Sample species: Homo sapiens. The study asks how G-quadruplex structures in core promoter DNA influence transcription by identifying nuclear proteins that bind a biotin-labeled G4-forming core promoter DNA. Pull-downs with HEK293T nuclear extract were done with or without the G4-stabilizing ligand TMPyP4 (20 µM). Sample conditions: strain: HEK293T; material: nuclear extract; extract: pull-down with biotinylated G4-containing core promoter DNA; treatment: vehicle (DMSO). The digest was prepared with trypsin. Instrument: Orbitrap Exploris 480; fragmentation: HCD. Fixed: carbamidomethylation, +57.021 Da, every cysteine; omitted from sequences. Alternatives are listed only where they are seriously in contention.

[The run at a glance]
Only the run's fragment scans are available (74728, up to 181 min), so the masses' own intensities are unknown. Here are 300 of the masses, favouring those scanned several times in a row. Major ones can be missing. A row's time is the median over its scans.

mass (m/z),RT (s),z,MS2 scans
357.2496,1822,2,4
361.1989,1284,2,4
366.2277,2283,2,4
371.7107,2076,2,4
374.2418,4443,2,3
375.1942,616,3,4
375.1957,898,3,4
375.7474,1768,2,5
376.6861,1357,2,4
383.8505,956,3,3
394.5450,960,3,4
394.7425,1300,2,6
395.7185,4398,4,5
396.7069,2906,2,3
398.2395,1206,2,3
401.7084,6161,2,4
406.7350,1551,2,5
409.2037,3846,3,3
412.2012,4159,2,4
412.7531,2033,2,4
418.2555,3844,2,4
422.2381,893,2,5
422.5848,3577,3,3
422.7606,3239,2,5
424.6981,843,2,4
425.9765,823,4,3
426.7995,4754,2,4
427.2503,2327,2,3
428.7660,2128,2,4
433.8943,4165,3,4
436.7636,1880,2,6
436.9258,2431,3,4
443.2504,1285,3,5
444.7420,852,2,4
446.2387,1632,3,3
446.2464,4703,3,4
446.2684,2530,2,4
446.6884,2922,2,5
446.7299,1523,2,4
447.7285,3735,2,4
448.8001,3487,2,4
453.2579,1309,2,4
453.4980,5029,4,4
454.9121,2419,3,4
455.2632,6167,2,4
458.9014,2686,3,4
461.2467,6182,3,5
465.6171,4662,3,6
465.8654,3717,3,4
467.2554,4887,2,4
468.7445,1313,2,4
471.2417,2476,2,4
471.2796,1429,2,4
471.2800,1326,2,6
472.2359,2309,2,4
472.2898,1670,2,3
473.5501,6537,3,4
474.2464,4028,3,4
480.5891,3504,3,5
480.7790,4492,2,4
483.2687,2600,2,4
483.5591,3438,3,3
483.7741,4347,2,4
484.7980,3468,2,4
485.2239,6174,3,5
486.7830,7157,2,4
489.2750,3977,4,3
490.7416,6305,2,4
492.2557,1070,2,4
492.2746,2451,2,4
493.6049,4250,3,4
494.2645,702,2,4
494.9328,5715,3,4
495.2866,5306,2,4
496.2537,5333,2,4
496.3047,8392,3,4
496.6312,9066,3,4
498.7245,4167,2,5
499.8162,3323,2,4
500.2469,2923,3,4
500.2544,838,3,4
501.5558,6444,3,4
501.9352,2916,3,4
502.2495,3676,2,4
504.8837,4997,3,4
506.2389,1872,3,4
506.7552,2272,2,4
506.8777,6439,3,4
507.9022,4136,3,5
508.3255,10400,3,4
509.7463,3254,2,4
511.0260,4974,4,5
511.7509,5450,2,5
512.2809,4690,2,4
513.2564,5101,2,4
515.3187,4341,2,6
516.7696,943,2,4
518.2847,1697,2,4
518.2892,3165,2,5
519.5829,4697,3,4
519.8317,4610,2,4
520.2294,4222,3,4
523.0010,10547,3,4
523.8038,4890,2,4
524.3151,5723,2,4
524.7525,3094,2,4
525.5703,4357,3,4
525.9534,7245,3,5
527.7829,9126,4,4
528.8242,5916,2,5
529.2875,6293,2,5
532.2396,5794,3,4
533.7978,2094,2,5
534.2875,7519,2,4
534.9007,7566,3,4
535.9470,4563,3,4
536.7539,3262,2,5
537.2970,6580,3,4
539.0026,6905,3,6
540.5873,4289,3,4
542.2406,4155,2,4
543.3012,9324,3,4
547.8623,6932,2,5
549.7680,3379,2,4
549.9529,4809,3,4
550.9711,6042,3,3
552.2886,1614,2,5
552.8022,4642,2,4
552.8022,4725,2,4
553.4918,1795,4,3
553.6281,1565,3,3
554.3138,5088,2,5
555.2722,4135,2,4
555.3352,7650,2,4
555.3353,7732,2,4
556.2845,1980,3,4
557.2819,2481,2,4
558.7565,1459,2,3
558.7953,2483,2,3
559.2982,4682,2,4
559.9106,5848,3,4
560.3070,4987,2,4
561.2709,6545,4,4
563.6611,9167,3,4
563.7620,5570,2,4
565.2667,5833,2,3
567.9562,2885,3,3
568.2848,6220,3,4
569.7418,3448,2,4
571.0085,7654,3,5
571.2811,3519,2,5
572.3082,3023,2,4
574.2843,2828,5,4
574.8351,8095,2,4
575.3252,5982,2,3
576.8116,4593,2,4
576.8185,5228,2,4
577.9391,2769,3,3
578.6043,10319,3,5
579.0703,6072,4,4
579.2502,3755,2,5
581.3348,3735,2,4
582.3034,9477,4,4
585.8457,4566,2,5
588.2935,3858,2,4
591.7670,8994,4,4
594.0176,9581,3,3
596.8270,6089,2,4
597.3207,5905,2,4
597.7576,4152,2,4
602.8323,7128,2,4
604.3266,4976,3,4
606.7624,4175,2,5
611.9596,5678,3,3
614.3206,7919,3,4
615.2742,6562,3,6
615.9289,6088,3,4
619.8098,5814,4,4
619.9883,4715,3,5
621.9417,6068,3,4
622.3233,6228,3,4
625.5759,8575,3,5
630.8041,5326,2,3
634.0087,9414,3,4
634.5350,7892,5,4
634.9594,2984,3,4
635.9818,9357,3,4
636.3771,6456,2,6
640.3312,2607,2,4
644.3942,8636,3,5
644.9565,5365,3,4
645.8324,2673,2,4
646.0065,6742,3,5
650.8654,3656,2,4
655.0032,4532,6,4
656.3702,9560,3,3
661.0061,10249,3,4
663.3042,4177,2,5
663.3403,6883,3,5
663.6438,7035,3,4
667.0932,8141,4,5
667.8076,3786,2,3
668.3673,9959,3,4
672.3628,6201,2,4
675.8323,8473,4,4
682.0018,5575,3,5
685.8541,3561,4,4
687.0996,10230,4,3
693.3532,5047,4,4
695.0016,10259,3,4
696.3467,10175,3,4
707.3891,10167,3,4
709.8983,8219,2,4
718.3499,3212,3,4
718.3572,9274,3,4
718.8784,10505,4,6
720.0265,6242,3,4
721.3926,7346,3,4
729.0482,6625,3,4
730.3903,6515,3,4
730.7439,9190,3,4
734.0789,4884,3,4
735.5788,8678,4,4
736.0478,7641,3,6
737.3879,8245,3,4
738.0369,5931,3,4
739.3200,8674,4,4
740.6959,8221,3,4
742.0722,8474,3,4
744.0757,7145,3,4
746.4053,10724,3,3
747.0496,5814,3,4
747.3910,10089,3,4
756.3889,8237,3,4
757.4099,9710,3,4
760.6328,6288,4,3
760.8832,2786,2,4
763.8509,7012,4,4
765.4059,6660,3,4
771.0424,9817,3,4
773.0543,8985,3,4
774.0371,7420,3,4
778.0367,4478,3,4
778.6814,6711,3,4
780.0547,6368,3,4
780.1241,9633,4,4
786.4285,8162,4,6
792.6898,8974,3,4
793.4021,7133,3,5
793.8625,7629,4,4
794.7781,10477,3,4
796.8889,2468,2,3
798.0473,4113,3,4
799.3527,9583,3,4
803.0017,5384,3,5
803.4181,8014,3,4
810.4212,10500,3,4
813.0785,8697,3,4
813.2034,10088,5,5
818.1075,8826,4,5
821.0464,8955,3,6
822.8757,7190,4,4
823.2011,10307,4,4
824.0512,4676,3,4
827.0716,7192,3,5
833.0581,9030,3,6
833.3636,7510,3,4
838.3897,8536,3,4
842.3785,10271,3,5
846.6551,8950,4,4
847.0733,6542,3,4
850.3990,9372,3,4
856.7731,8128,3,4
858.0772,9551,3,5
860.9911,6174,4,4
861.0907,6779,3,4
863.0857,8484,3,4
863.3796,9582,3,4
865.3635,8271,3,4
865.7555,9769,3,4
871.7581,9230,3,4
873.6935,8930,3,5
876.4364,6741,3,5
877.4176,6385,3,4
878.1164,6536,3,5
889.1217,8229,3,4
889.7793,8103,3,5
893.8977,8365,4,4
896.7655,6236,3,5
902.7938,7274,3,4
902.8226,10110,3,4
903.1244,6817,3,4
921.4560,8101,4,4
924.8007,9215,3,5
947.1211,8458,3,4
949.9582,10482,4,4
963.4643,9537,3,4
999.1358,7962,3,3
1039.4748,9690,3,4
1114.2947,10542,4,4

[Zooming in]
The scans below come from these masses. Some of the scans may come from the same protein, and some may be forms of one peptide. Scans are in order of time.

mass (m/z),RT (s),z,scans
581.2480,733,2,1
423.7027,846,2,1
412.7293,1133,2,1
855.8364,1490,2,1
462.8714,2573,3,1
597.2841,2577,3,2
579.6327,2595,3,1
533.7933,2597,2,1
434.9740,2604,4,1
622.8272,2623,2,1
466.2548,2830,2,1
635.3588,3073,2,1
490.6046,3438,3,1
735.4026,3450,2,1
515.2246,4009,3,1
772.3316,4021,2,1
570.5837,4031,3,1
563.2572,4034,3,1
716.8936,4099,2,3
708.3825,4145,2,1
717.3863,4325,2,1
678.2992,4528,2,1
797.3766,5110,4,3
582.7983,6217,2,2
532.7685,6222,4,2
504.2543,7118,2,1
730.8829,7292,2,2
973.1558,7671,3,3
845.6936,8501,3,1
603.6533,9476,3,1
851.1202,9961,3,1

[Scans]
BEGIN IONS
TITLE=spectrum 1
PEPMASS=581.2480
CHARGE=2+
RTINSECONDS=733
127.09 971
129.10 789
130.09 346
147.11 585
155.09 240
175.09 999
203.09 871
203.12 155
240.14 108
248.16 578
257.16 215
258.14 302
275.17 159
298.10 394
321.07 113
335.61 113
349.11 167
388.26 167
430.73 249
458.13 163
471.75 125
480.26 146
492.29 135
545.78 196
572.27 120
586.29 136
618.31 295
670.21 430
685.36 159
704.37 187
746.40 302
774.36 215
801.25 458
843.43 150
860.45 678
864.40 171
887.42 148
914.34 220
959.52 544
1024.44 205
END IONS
Annotated peaks:
y1	147.11
y2	248.16
y4	492.29
y6	704.37
y7	864.40
y8	1024.44
b2	298.10
b3	458.13
b5	670.21
b5++	335.61
b6	801.25
b7	914.34
y1-H2O	129.10
y1-NH3	130.09
Assignment: HCCPDMITK [very strong]
Protein: Zinc finger protein 280C (ZNF280C, Q8ND82)

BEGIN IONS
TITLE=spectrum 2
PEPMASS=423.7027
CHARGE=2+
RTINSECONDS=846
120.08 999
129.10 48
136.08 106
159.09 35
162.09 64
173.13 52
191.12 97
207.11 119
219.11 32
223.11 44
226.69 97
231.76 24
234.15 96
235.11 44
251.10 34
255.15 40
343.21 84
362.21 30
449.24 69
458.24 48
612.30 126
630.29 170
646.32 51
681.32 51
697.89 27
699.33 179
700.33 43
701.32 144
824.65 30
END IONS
Annotated peaks:
y2	234.15
y3	362.21
y4	449.24
y5	612.30
y6	699.33
b2	235.11
y1-H2O	129.10
y6-H2O	681.32
a2	207.11
internal SY-CO	223.11
internal SY	251.10
F immonium	120.08
Y immonium	136.08
Assignment: FSYSQSK [very strong]
Protein: Serine/arginine-rich splicing factor 12 (SRSF12, Q8WXF0)

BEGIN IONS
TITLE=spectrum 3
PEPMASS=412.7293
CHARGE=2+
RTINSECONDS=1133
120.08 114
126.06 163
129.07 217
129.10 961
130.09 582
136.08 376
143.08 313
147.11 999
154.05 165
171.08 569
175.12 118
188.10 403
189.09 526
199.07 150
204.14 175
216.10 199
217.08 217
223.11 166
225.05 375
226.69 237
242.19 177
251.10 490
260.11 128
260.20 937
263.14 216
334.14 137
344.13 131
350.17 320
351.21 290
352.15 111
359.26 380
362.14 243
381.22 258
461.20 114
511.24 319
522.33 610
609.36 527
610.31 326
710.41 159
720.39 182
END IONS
Annotated peaks:
y1	147.11
y2	260.20
y3	359.26
y4	522.33
y5	609.36
y6	710.41
b2	216.10
y1-H2O	129.10
y1-NH3	130.09
y2-H2O	242.19
b2-NH3	199.07
a2	188.10
internal TS-H2O	171.08
internal TS	189.09
internal SY-CO	223.11
internal SY	251.10
internal YV	263.14
internal TSY-H2O	334.14
internal SYV	350.17
internal TSY	352.15
Y immonium	136.08
Assignment: NTSYVLK [very strong]
Protein: Zinc finger protein 280C (ZNF280C, Q8ND82)

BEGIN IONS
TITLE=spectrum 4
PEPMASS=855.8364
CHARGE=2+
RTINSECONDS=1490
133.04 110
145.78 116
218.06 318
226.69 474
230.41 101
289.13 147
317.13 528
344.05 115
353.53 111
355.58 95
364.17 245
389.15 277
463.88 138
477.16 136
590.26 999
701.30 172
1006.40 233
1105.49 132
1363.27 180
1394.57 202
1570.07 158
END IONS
Annotated peaks:
y3	364.17
y5	590.26
y8	1006.40
y9	1105.49
y11	1394.57
b2	218.06
b3	317.13
b4	477.16
y6-NH3	701.30
a1	133.04
a3	289.13
internal VCE	389.15
Assignment: CGVCEVCQQPECGK [very strong]
Protein: DNA (cytosine-5)-methyltransferase 1 (DNMT1, P26358)

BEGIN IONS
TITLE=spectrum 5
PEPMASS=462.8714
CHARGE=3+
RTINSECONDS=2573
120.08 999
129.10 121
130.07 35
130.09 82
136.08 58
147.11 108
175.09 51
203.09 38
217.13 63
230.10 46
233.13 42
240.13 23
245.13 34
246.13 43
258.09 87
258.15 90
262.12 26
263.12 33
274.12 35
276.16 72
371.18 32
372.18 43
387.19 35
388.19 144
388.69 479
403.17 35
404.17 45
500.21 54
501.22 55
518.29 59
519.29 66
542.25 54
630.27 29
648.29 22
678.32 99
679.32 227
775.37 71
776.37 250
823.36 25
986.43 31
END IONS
Annotated peaks:
y1	147.11
y6	823.36
y7	986.43
y8++	542.25
b2	203.09
y1-H2O	129.10
y1-NH3	130.09
a2	175.09
Y immonium	136.08
Assignment: MATPYMNHYMK [strong]
Protein: Zinc finger protein 280C (ZNF280C, Q8ND82)

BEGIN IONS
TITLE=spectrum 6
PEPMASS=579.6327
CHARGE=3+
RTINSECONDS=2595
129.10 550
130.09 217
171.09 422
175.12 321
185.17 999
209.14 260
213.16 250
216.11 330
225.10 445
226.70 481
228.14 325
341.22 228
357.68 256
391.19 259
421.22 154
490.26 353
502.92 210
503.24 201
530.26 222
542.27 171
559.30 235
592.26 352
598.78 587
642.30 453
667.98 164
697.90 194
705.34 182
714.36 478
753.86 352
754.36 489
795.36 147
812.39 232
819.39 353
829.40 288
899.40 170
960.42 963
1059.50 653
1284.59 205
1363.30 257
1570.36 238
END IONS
Annotated peaks:
y1	175.12
y3	391.19
y4	490.26
y6	714.36
y6++	357.68
y8	960.42
y9	1059.50
y9++	530.26
y10++	598.78
y11++	642.30
y14++	812.39
b2	213.16
b3	341.22
y13-H2O++	753.86
y13-NH3++	754.36
a2	185.17
internal SH	225.10
internal VQ	228.14
Assignment: IVQLSHVMDSHVSER [very strong]
Protein: Pleckstrin homology domain-containing family G member 3 (PLEKHG3, A1L390)

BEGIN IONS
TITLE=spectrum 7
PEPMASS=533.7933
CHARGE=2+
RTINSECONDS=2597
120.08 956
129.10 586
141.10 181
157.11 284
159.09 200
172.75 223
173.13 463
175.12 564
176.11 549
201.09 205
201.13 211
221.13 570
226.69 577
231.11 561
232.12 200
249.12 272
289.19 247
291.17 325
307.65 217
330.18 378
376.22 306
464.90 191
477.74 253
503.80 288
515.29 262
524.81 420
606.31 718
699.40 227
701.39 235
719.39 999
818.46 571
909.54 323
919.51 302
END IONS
Annotated peaks:
y3	289.19
y4	376.22
y6	606.31
y7	719.39
y8	818.46
y9	919.51
b2	249.12
y1-H2O	129.10
y2-NH3	201.13
b2-H2O	231.11
b3-H2O	330.18
a2	221.13
F immonium	120.08
Assignment: FTVLTESAAK [very strong]
Protein: Neurofilament light polypeptide (NEFL, P07196)

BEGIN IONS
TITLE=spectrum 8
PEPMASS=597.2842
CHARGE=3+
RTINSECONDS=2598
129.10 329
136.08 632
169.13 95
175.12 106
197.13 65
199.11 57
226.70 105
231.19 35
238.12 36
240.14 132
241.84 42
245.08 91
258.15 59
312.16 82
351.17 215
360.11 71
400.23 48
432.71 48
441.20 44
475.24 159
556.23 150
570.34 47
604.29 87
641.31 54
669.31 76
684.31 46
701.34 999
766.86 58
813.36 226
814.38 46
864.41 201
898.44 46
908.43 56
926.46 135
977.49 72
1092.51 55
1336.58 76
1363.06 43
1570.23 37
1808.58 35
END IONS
Annotated peaks:
y1	175.12
y3	475.24
y3++	238.12
y4	604.29
y5	701.34
y5++	351.17
y6	864.41
y6++	432.71
y7	977.49
y8	1092.51
y10	1336.58
y12++	766.86
b2	258.15
b7	813.36
b8	926.46
y5-NH3	684.31
b2-H2O	240.14
b8-H2O	908.43
internal PV-CO	169.13
internal PV	197.13
internal DE	245.08
internal PVD	312.16
internal DED	360.11
internal EPVD	441.20
internal PVDED	556.23
Y immonium	136.08
Assignment: KEPVDEDLYPEHYR [very strong]
Protein: DNA (cytosine-5)-methyltransferase 1 (DNMT1, P26358)

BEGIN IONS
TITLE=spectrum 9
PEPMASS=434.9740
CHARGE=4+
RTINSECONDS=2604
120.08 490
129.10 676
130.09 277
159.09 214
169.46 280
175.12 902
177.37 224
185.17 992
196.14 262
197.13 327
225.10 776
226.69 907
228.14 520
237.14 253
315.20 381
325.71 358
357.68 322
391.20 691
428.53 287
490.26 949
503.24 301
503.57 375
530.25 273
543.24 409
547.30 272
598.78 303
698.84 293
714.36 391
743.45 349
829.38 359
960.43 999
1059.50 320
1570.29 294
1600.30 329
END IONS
Same neutral mass as scan 6, at another charge and at about the same time. The peaks in common include scan 6's y3, y4, y6, y6++, y8, y9, y9++ and y10++.
Annotated peaks:
y1	175.12
y3	391.20
y4	490.26
y6	714.36
y6++	357.68
y7	829.38
y8	960.43
y9	1059.50
y9++	530.25
y10++	598.78
y11+++	428.53
y12++	698.84
a2	185.17
internal SH	225.10
internal VQ	228.14
internal HV	237.14
Assignment: IVQLSHVMDSHVSER [very strong]
Protein: Pleckstrin homology domain-containing family G member 3 (PLEKHG3, A1L390)

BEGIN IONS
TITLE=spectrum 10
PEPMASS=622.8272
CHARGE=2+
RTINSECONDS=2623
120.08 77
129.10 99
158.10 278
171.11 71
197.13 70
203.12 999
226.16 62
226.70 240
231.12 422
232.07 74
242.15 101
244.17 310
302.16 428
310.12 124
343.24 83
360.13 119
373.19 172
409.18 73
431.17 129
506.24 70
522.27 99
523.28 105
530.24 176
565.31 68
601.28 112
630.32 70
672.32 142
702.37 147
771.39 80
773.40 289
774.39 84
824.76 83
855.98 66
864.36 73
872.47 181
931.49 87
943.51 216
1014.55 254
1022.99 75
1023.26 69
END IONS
Annotated peaks:
y2	244.17
y3	343.24
y6	702.37
y7	773.40
y8	872.47
y9	943.51
y10	1014.55
b2	231.12
b3	302.16
b4	373.19
y1-H2O	129.10
y2-H2O	226.16
a2	203.12
internal VA	171.11
internal VP	197.13
internal AC	232.07
internal VAA	242.15
internal CAQ	360.13
internal ACAQ	431.17
Assignment: MVAAVACAQVPK [very strong]
Protein: Methylcrotonoyl-CoA carboxylase beta chain, mitochondrial (MCCC2, Q9HCC0)

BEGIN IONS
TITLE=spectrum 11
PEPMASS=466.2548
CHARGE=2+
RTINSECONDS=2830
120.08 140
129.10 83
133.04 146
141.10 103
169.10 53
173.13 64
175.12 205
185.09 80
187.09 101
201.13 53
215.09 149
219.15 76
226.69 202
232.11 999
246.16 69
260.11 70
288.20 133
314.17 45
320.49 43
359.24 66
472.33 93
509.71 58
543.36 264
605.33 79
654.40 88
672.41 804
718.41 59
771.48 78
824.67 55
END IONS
Annotated peaks:
y1	175.12
y2	246.16
y3	359.24
y4	472.33
y5	543.36
y6	672.41
y7	771.48
b2	260.11
y6-H2O	654.40
a1	133.04
a2	232.11
internal EAL	314.17
Assignment: CVEALLAR [very strong]
Protein: DNA-binding protein RFXANK (RFXANK, O14593)

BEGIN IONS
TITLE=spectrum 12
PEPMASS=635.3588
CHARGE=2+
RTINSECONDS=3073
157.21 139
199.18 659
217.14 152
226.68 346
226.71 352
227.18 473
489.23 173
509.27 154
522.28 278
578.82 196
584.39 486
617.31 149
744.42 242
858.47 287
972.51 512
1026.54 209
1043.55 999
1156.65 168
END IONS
Annotated peaks:
y5	584.39
y6	744.42
y7	858.47
y8	972.51
y9	1043.55
y9++	522.28
y10++	578.82
b2	227.18
b5-NH3	509.27
a2	199.18
Assignment: ILANNCPALRK [very strong]
Protein: Large ribosomal subunit protein eL30 (RPL30, P62888)

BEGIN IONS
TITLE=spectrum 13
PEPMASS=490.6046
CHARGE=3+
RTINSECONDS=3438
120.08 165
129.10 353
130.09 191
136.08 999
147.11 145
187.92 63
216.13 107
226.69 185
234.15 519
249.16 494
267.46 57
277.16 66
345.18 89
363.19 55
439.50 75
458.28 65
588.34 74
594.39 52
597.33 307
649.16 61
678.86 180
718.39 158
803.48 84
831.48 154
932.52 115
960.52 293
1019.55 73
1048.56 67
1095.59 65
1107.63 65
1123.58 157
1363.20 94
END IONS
Annotated peaks:
y1	147.11
y2	234.15
y3	363.19
y10++	597.33
y11++	678.86
b2	277.16
b7	831.48
b9	1107.63
y1-H2O	129.10
y1-NH3	130.09
y2-H2O	216.13
y3-H2O	345.18
y10-H2O++	588.34
a2	249.16
a7	803.48
Y immonium	136.08
Assignment: LYSTIRPYLESK [very strong]
Protein: RRP12-like protein (RRP12, Q5JTH9)

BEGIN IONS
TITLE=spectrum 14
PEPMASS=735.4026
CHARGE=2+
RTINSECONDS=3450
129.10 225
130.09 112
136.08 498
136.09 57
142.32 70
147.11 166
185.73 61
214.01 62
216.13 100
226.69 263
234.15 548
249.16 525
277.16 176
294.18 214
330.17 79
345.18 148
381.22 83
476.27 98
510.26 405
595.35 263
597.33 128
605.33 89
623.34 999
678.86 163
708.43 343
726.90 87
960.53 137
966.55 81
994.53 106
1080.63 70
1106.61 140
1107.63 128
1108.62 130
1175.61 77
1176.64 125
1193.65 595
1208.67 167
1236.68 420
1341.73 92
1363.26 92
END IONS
The same neutral mass as scan 13, in a different charge state and at about the same time. Recurring here: scan 13's b2, b9, y1, y2, y10++ and y11++.
Annotated peaks:
y1	147.11
y2	234.15
y4	476.27
y9	1106.61
y10	1193.65
y10++	597.33
y11++	678.86
b2	277.16
b8	994.53
b9	1107.63
b10	1236.68
y1-H2O	129.10
y1-NH3	130.09
y2-H2O	216.13
y3-H2O	345.18
y10-NH3	1176.64
a2	249.16
a8	966.55
a10	1208.67
p-NH3++	726.90
internal LES	330.17
Y immonium	136.08
Assignment: LYSTIRPYLESK [very strong]
Protein: RRP12-like protein (RRP12, Q5JTH9)

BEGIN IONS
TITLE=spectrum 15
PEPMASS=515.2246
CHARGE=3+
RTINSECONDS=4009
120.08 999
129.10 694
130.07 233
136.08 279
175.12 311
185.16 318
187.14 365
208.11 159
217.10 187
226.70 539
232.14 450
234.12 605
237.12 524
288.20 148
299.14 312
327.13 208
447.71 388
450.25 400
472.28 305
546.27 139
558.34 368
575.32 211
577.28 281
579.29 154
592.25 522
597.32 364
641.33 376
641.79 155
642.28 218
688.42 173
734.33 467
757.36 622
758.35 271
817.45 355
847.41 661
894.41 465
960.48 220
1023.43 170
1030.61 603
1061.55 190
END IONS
Annotated peaks:
y1	175.12
y4	450.25
y5	597.32
y6	757.36
y7	894.41
y7++	447.71
y9++	592.25
y10++	641.79
a2	234.12
F immonium	120.08
Assignment: NFVCEHCFGAFR [very strong]
Protein: Zinc finger protein 740 (ZNF740, Q8NDX6)

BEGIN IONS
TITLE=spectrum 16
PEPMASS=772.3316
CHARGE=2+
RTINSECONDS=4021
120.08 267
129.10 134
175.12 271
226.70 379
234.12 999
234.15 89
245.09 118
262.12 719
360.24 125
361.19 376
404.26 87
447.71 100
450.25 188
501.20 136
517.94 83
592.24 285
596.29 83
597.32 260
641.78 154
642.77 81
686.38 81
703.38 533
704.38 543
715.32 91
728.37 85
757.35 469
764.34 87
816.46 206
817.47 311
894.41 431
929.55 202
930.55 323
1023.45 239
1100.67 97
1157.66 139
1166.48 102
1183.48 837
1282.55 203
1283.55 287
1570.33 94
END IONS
Same neutral mass as scan 15, in a different charge state and at about the same time. Shared peaks include scan 15's y1, y4, y5, y6, y7, y7++, y9++ and y10++.
Annotated peaks:
y1	175.12
y4	450.25
y5	597.32
y6	757.35
y7	894.41
y7++	447.71
y8	1023.45
y9	1183.48
y9++	592.24
y10	1282.55
y10++	641.78
y11++	715.32
b2	262.12
b3	361.19
b2-NH3	245.09
a2	234.12
F immonium	120.08
y10 M+1	1283.55
Assignment: NFVCEHCFGAFR [very strong]
Protein: Zinc finger protein 740 (ZNF740, Q8NDX6)

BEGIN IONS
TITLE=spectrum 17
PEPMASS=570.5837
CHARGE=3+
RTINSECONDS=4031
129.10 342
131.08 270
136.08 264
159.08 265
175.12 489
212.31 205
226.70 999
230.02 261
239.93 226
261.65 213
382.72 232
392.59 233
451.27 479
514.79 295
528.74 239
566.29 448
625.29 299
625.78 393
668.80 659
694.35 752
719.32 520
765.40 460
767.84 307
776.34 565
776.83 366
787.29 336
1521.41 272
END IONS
Annotated peaks:
y1	175.12
y3	451.27
y4	566.29
y6	694.35
y7	765.40
y11++	625.29
y12++	668.80
y13++	719.32
y14++	776.34
b2	159.08
a2	131.08
Y immonium	136.08
Assignment: GTNTSSPYDAGADYLR, carrying a sodium ion in place of a proton (+21.982 Da) at an undetermined site [strong]
Protein: Zinc finger protein 280C (ZNF280C, Q8ND82)

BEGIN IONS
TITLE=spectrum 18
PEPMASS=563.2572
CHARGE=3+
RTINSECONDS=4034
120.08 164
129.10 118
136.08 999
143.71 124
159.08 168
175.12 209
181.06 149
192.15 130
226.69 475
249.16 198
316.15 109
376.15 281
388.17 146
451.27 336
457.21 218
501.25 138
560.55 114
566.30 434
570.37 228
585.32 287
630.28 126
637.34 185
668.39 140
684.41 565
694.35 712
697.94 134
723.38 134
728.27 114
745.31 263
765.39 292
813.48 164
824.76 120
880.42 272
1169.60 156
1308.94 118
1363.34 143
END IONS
Against scan 17, the neutral mass is about 21.98 Da lighter. Recurring here: scan 17's b2, y1, y3, y4, y6 and y7.
Annotated peaks:
y1	175.12
y3	451.27
y4	566.30
y5	637.34
y6	694.35
y7	765.39
y8	880.42
b2	159.08
internal PYD	376.15
Y immonium	136.08
Assignment: GTNTSSPYDAGADYLR [very strong]
Protein: Zinc finger protein 280C (ZNF280C, Q8ND82)

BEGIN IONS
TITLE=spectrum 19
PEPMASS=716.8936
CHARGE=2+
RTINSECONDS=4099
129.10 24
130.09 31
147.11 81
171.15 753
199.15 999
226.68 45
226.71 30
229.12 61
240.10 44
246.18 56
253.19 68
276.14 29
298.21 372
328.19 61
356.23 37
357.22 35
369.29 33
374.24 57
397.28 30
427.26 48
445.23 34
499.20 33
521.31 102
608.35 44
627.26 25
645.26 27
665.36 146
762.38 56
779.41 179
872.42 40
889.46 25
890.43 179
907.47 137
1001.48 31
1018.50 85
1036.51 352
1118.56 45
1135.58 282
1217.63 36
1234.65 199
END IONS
Annotated peaks:
y1	147.11
y2	246.18
y3	374.24
y4	521.31
y5	608.35
y6	665.36
y7	779.41
y8	907.47
y9	1036.51
y10	1135.58
y11	1234.65
b2	199.15
b3	298.21
b4	397.28
y1-H2O	129.10
y1-NH3	130.09
y3-H2O	356.23
y7-NH3	762.38
y8-H2O	889.46
y8-NH3	890.43
y8-H2O++	445.23
y9-H2O	1018.50
y10-NH3	1118.56
y11-NH3	1217.63
a2	171.15
a4	369.29
internal VE	229.12
internal FQ	276.14
internal VVE	328.19
internal VVVE	427.26
Assignment: VVVVEQNGSFQVK [very strong]
Protein: Zinc finger protein 740 (ZNF740, Q8NDX6)

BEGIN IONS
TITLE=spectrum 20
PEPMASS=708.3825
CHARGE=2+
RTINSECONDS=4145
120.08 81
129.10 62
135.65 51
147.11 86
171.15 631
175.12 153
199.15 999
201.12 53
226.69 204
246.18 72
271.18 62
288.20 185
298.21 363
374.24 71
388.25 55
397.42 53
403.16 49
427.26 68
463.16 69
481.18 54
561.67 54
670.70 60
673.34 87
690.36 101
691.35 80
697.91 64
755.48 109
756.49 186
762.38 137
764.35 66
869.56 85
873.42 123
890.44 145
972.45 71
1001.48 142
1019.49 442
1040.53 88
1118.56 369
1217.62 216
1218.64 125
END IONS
Compared with scan 19, this peptide measures about 17.02 Da lighter. The peaks in common include that scan's b2, b3, y1, y2 and y3. Shifted by that mass: scan 19's y7 to 762.38, y8 to 890.44, y9 to 1019.49, y10 to 1118.56, y11 to 1217.62.
Annotated peaks:
y1	147.11
y2	246.18
y3	374.24
y7	762.38
y8	890.44
y9	1019.49
y10	1118.56
y11	1217.62
b2	199.15
b3	298.21
y1-H2O	129.10
y8-NH3	873.42
y9-H2O	1001.48
a2	171.15
F immonium	120.08
Assignment: VVVVEQN(-nh3)GSFQVK [moderate]
Protein: Zinc finger protein 740 (ZNF740, Q8NDX6), if the peptide is right

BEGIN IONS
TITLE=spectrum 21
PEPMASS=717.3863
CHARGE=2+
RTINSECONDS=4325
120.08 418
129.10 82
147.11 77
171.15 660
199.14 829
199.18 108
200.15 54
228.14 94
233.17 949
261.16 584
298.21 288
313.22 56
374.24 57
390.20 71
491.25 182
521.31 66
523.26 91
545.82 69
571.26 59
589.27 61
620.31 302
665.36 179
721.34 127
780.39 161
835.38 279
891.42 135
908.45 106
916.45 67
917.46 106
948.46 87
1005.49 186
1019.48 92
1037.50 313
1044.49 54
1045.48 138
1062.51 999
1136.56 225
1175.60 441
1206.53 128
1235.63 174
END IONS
Relative to scan 19, the neutral mass is about 0.99 Da heavier. The peaks in common include that scan's b2, b3, y1, y3, y4 and y6. Shifted by that mass: scan 19's y7 to 780.39, y8 to 908.45, y9 to 1037.50, y10 to 1136.56, y11 to 1235.63.
Annotated peaks:
y1	147.11
y3	374.24
y4	521.31
y6	665.36
y7	780.39
y8	908.45
y9	1037.50
y10	1136.56
y11	1235.63
b2	199.14
b3	298.21
y1-H2O	129.10
y8-NH3	891.42
y9-H2O	1019.48
a2	171.15
internal QV	228.14
F immonium	120.08
Assignment: VVVVEQN(deam)GSFQVK [very strong]
Protein: Zinc finger protein 740 (ZNF740, Q8NDX6)

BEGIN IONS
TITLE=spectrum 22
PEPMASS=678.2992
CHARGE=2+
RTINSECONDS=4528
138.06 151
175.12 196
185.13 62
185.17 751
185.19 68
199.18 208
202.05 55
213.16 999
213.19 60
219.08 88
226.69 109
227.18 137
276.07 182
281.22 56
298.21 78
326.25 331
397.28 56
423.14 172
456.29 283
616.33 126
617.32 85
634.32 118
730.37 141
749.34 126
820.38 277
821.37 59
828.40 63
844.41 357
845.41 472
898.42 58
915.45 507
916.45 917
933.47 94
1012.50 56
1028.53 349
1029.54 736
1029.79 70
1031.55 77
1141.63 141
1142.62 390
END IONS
Annotated peaks:
y1	175.12
y6	634.32
y7	749.34
y8	820.38
y9	933.47
b2	276.07
b3	423.14
y9-H2O	915.45
y9-NH3	916.45
Assignment: CDFLADSSGLDR [very strong]
Protein: Zinc finger protein 280C (ZNF280C, Q8ND82)
Probable second peptide in the scan: LVILANNCPALR (2+, m/z 677.39): b2 213.16, b3 326.25, y4 456.29, y6 730.37, y7 844.41, y9 1028.53

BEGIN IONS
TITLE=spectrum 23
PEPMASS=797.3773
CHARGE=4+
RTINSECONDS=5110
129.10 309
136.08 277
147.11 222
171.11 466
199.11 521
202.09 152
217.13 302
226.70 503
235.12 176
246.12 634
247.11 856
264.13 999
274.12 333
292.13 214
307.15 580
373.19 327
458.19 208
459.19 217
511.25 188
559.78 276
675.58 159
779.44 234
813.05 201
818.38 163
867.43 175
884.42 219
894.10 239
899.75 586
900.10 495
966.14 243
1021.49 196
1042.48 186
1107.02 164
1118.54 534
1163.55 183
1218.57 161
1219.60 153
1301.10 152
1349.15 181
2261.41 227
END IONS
Annotated peaks:
y1	147.11
y2	307.15
y7	884.42
y8	1021.49
y8++	511.25
y9	1118.54
y9++	559.78
y10	1219.60
y17++	1042.48
y20+++	818.38
y21+++	867.43
y22++	1349.15
y22+++	899.75
b2	292.13
y1-H2O	129.10
y20-NH3++	1218.57
b2-H2O	274.12
a2	264.13
internal PT-CO	171.11
internal PT	199.11
internal PH	235.12
internal PFQ	373.19
Y immonium	136.08
Assignment: QYPTPFQLQCHIESTHTPHEFSTICK [strong]
Protein: Zinc finger protein 280C (ZNF280C, Q8ND82)

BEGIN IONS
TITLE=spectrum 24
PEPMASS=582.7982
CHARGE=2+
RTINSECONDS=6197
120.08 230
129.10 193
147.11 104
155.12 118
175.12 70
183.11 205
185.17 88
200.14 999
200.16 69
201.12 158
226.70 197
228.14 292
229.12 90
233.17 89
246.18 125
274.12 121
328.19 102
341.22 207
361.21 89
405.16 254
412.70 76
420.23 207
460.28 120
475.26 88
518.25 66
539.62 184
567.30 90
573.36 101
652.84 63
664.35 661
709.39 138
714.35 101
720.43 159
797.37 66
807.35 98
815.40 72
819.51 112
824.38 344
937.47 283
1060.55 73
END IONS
Annotated peaks:
y1	147.11
y3	420.23
y4	567.30
y5	664.35
y6	824.38
y6++	412.70
y7	937.47
b2	228.14
b3	341.22
y1-H2O	129.10
y6-NH3	807.35
a2	200.14
internal LC	274.12
internal CPF	405.16
internal LCPF	518.25
F immonium	120.08
Assignment: NLLCPFCLK [very strong]
Protein: Zinc finger protein 280C (ZNF280C, Q8ND82) (or a close relative)

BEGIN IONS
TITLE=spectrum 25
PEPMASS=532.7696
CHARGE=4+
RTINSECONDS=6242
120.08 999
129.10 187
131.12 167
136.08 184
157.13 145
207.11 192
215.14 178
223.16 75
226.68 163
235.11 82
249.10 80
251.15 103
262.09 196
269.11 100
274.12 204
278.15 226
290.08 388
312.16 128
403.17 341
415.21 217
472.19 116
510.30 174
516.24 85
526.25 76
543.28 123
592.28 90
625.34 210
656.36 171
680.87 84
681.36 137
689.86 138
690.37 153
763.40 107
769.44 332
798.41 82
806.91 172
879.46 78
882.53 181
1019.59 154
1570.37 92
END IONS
Annotated peaks:
y2	278.15
y3	415.21
y4	543.28
y5	656.36
y6	769.44
y7	882.53
y8	1019.59
y8++	510.30
y10++	625.34
y11++	689.86
y12++	763.40
y13++	806.91
b2	274.12
b3	403.17
b4	516.24
y1-H2O	129.10
y4-NH3	526.25
y13-NH3++	798.41
internal SF-CO	207.11
internal HI-CO	223.16
internal SF	235.11
internal HI	251.15
internal CE-CO	262.09
internal HM	269.11
internal CE	290.08
F immonium	120.08
y11++ M+1	690.37
Assignment: ICELSFETEHILLQHMK [very strong]
Protein: Zinc finger protein 280C (ZNF280C, Q8ND82)

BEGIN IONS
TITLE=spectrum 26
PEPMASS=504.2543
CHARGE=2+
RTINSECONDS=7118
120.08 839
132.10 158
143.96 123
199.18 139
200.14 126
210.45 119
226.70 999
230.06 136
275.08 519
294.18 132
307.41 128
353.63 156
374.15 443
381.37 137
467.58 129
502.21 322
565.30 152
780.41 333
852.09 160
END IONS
Annotated peaks:
y1	132.10
b2	275.08
b3	374.15
b4	502.21
F immonium	120.08
Assignment: CNVQFNLL [very strong]
Protein: Zinc finger protein 280C (ZNF280C, Q8ND82)

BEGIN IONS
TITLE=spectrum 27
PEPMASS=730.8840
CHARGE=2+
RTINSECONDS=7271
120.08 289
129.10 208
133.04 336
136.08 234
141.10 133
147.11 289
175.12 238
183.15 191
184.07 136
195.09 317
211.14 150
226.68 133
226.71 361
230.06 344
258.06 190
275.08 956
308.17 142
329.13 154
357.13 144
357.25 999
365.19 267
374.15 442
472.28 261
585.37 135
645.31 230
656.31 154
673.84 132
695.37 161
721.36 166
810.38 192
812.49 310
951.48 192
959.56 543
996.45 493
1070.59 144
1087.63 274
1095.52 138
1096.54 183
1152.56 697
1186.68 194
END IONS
Compared with scan 26, the neutral mass is about 453.26 Da heavier. Recurring here: that scan's b2 and b3. Shifted by that mass: scan 26's y1 to 585.37 (y5 here).
Annotated peaks:
y1	147.11
y3	357.25
y4	472.28
y5	585.37
y7	812.49
y8	959.56
y9	1087.63
y10	1186.68
b2	275.08
b3	374.15
y1-H2O	129.10
y9-NH3	1070.59
b2-NH3	258.06
b3-NH3	357.13
a1	133.04
internal PL-CO	183.15
internal PL	211.14
F immonium	120.08
Assignment: CNVQFNLLDPLK [very strong]
Protein: Zinc finger protein 280C (ZNF280C, Q8ND82)

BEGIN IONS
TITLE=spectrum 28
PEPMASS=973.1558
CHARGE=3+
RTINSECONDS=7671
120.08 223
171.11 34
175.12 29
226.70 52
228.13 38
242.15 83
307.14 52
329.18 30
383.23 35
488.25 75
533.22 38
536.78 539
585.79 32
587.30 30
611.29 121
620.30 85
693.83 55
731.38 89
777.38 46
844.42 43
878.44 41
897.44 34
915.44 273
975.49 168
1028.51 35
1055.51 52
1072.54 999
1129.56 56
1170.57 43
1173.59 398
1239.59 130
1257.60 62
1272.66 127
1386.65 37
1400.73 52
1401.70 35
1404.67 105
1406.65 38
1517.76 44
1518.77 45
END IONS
Annotated peaks:
y1	175.12
y8	878.44
y9	975.49
y9++	488.25
y10	1072.54
y10++	536.78
y11	1173.59
y11++	587.30
y12	1272.66
y13	1400.73
b4	383.23
b9	915.44
b12	1170.57
b13	1257.60
b14	1404.67
b15	1517.76
y10-NH3	1055.51
b9-H2O	897.44
b13-H2O	1239.59
b14-H2O	1386.65
internal QV	228.13
internal LQ	242.15
internal QVT	329.18
internal PFGCA	533.22
F immonium	120.08
b15 M+1	1518.77
Assignment: LPTAPFGCAPGTSFLQVTPPTSQNTTAR [very strong]
Protein: Zinc finger protein 280C (ZNF280C, Q8ND82)

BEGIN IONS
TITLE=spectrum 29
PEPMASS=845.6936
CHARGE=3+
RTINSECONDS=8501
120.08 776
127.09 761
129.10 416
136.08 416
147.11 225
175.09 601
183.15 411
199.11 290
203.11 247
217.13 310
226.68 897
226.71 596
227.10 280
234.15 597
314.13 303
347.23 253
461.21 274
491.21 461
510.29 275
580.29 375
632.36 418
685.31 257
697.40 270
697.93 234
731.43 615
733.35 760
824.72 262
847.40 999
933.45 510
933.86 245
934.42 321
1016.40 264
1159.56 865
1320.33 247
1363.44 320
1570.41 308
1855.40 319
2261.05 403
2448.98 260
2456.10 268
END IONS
Annotated peaks:
y1	147.11
y5	491.21
y7	733.35
y9	933.45
y11	1159.56
y11++	580.29
b6	685.31
b9	1016.40
y1-H2O	129.10
Assignment: APSENWAMEGGMDPESLLEGDDGK [strong]
Protein: DNA (cytosine-5)-methyltransferase 1 (DNMT1, P26358)

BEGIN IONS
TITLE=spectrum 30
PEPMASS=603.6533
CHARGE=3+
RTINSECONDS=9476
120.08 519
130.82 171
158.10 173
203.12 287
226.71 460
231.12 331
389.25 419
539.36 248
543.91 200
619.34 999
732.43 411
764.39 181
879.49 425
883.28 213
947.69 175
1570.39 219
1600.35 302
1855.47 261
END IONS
Annotated peaks:
y3	389.25
y5	619.34
y6	732.43
y7	879.49
b2	231.12
a2	203.12
F immonium	120.08
Assignment: MVLLESEQFLTELTR [strong]
Protein: Signal recognition particle 14 kDa protein (SRP14, P37108)

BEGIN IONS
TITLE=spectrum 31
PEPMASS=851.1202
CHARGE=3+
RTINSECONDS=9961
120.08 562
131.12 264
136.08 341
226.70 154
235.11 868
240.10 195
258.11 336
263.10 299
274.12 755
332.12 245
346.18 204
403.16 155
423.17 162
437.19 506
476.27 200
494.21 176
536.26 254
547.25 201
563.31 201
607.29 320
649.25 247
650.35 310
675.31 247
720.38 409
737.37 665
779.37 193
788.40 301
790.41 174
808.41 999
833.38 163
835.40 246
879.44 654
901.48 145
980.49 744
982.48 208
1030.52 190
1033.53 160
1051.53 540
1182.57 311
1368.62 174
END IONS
Annotated peaks: no ion series assigned
Assignment: no reliable match

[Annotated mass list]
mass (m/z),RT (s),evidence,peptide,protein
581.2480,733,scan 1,HCCPDMITK,ZNF280C
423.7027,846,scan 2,FSYSQSK,SRSF12
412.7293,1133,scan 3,NTSYVLK,ZNF280C
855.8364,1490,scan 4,CGVCEVCQQPECGK,DNMT1
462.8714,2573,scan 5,MATPYMNHYMK,ZNF280C
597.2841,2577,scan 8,KEPVDEDLYPEHYR,DNMT1
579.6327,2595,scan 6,IVQLSHVMDSHVSER,PLEKHG3
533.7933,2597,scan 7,FTVLTESAAK,NEFL
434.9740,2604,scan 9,IVQLSHVMDSHVSER,PLEKHG3
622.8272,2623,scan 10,MVAAVACAQVPK,MCCC2
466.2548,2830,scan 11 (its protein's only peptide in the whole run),CVEALLAR,RFXANK (rests on one peptide)
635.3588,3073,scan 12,ILANNCPALRK,RPL30
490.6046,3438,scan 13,LYSTIRPYLESK,RRP12
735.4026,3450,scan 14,LYSTIRPYLESK,RRP12
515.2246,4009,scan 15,NFVCEHCFGAFR,ZNF740
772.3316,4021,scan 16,NFVCEHCFGAFR,ZNF740
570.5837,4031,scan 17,"GTNTSSPYDAGADYLR plus a sodium ion in place of a proton (+21.982 Da), site not determined",ZNF280C
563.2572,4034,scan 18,GTNTSSPYDAGADYLR,ZNF280C
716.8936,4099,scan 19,VVVVEQNGSFQVK,ZNF740
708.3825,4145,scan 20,VVVVEQN(-nh3)GSFQVK (uncertain),"ZNF740, if the peptide is right"
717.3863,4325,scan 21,VVVVEQN(deam)GSFQVK,ZNF740
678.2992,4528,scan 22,CDFLADSSGLDR,ZNF280C
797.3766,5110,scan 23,QYPTPFQLQCHIESTHTPHEFSTICK,ZNF280C
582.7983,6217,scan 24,NLLCPFCLK,ZNF280C (or a close relative)
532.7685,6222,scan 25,ICELSFETEHILLQHMK,ZNF280C
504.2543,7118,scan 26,CNVQFNLL,ZNF280C
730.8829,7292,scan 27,CNVQFNLLDPLK,ZNF280C
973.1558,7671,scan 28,LPTAPFGCAPGTSFLQVTPPTSQNTTAR,ZNF280C
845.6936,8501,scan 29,APSENWAMEGGMDPESLLEGDDGK,DNMT1
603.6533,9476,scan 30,MVLLESEQFLTELTR,SRP14
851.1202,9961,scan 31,not assigned,-

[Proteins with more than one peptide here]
- Scans 1, 3, 5, 17, 18, 22, 23, 24, 25, 26, 27 and 28: 11 peptides of Zinc finger protein 280C (ZNF280C, Q8ND82). These scans cover residues 168-174, 222-237, 242-253, 258-266, 361-403, 441-449, 453-463, 523-550 and 690-701 of its 737 residues. 1 of the peptides could also come from a close relative.
- Scans 4, 8 and 29: 3 peptides of DNA (cytosine-5)-methyltransferase 1 (DNMT1, P26358). These scans cover residues 653-666, 838-861 and 961-974 of its 1616 residues.
- Scans 15, 16, 19 and 21: 2 peptides of Zinc finger protein 740 (ZNF740, Q8NDX6). These scans cover residues 84-96 and 100-111 of its 193 residues. Scan 20 may belong here too.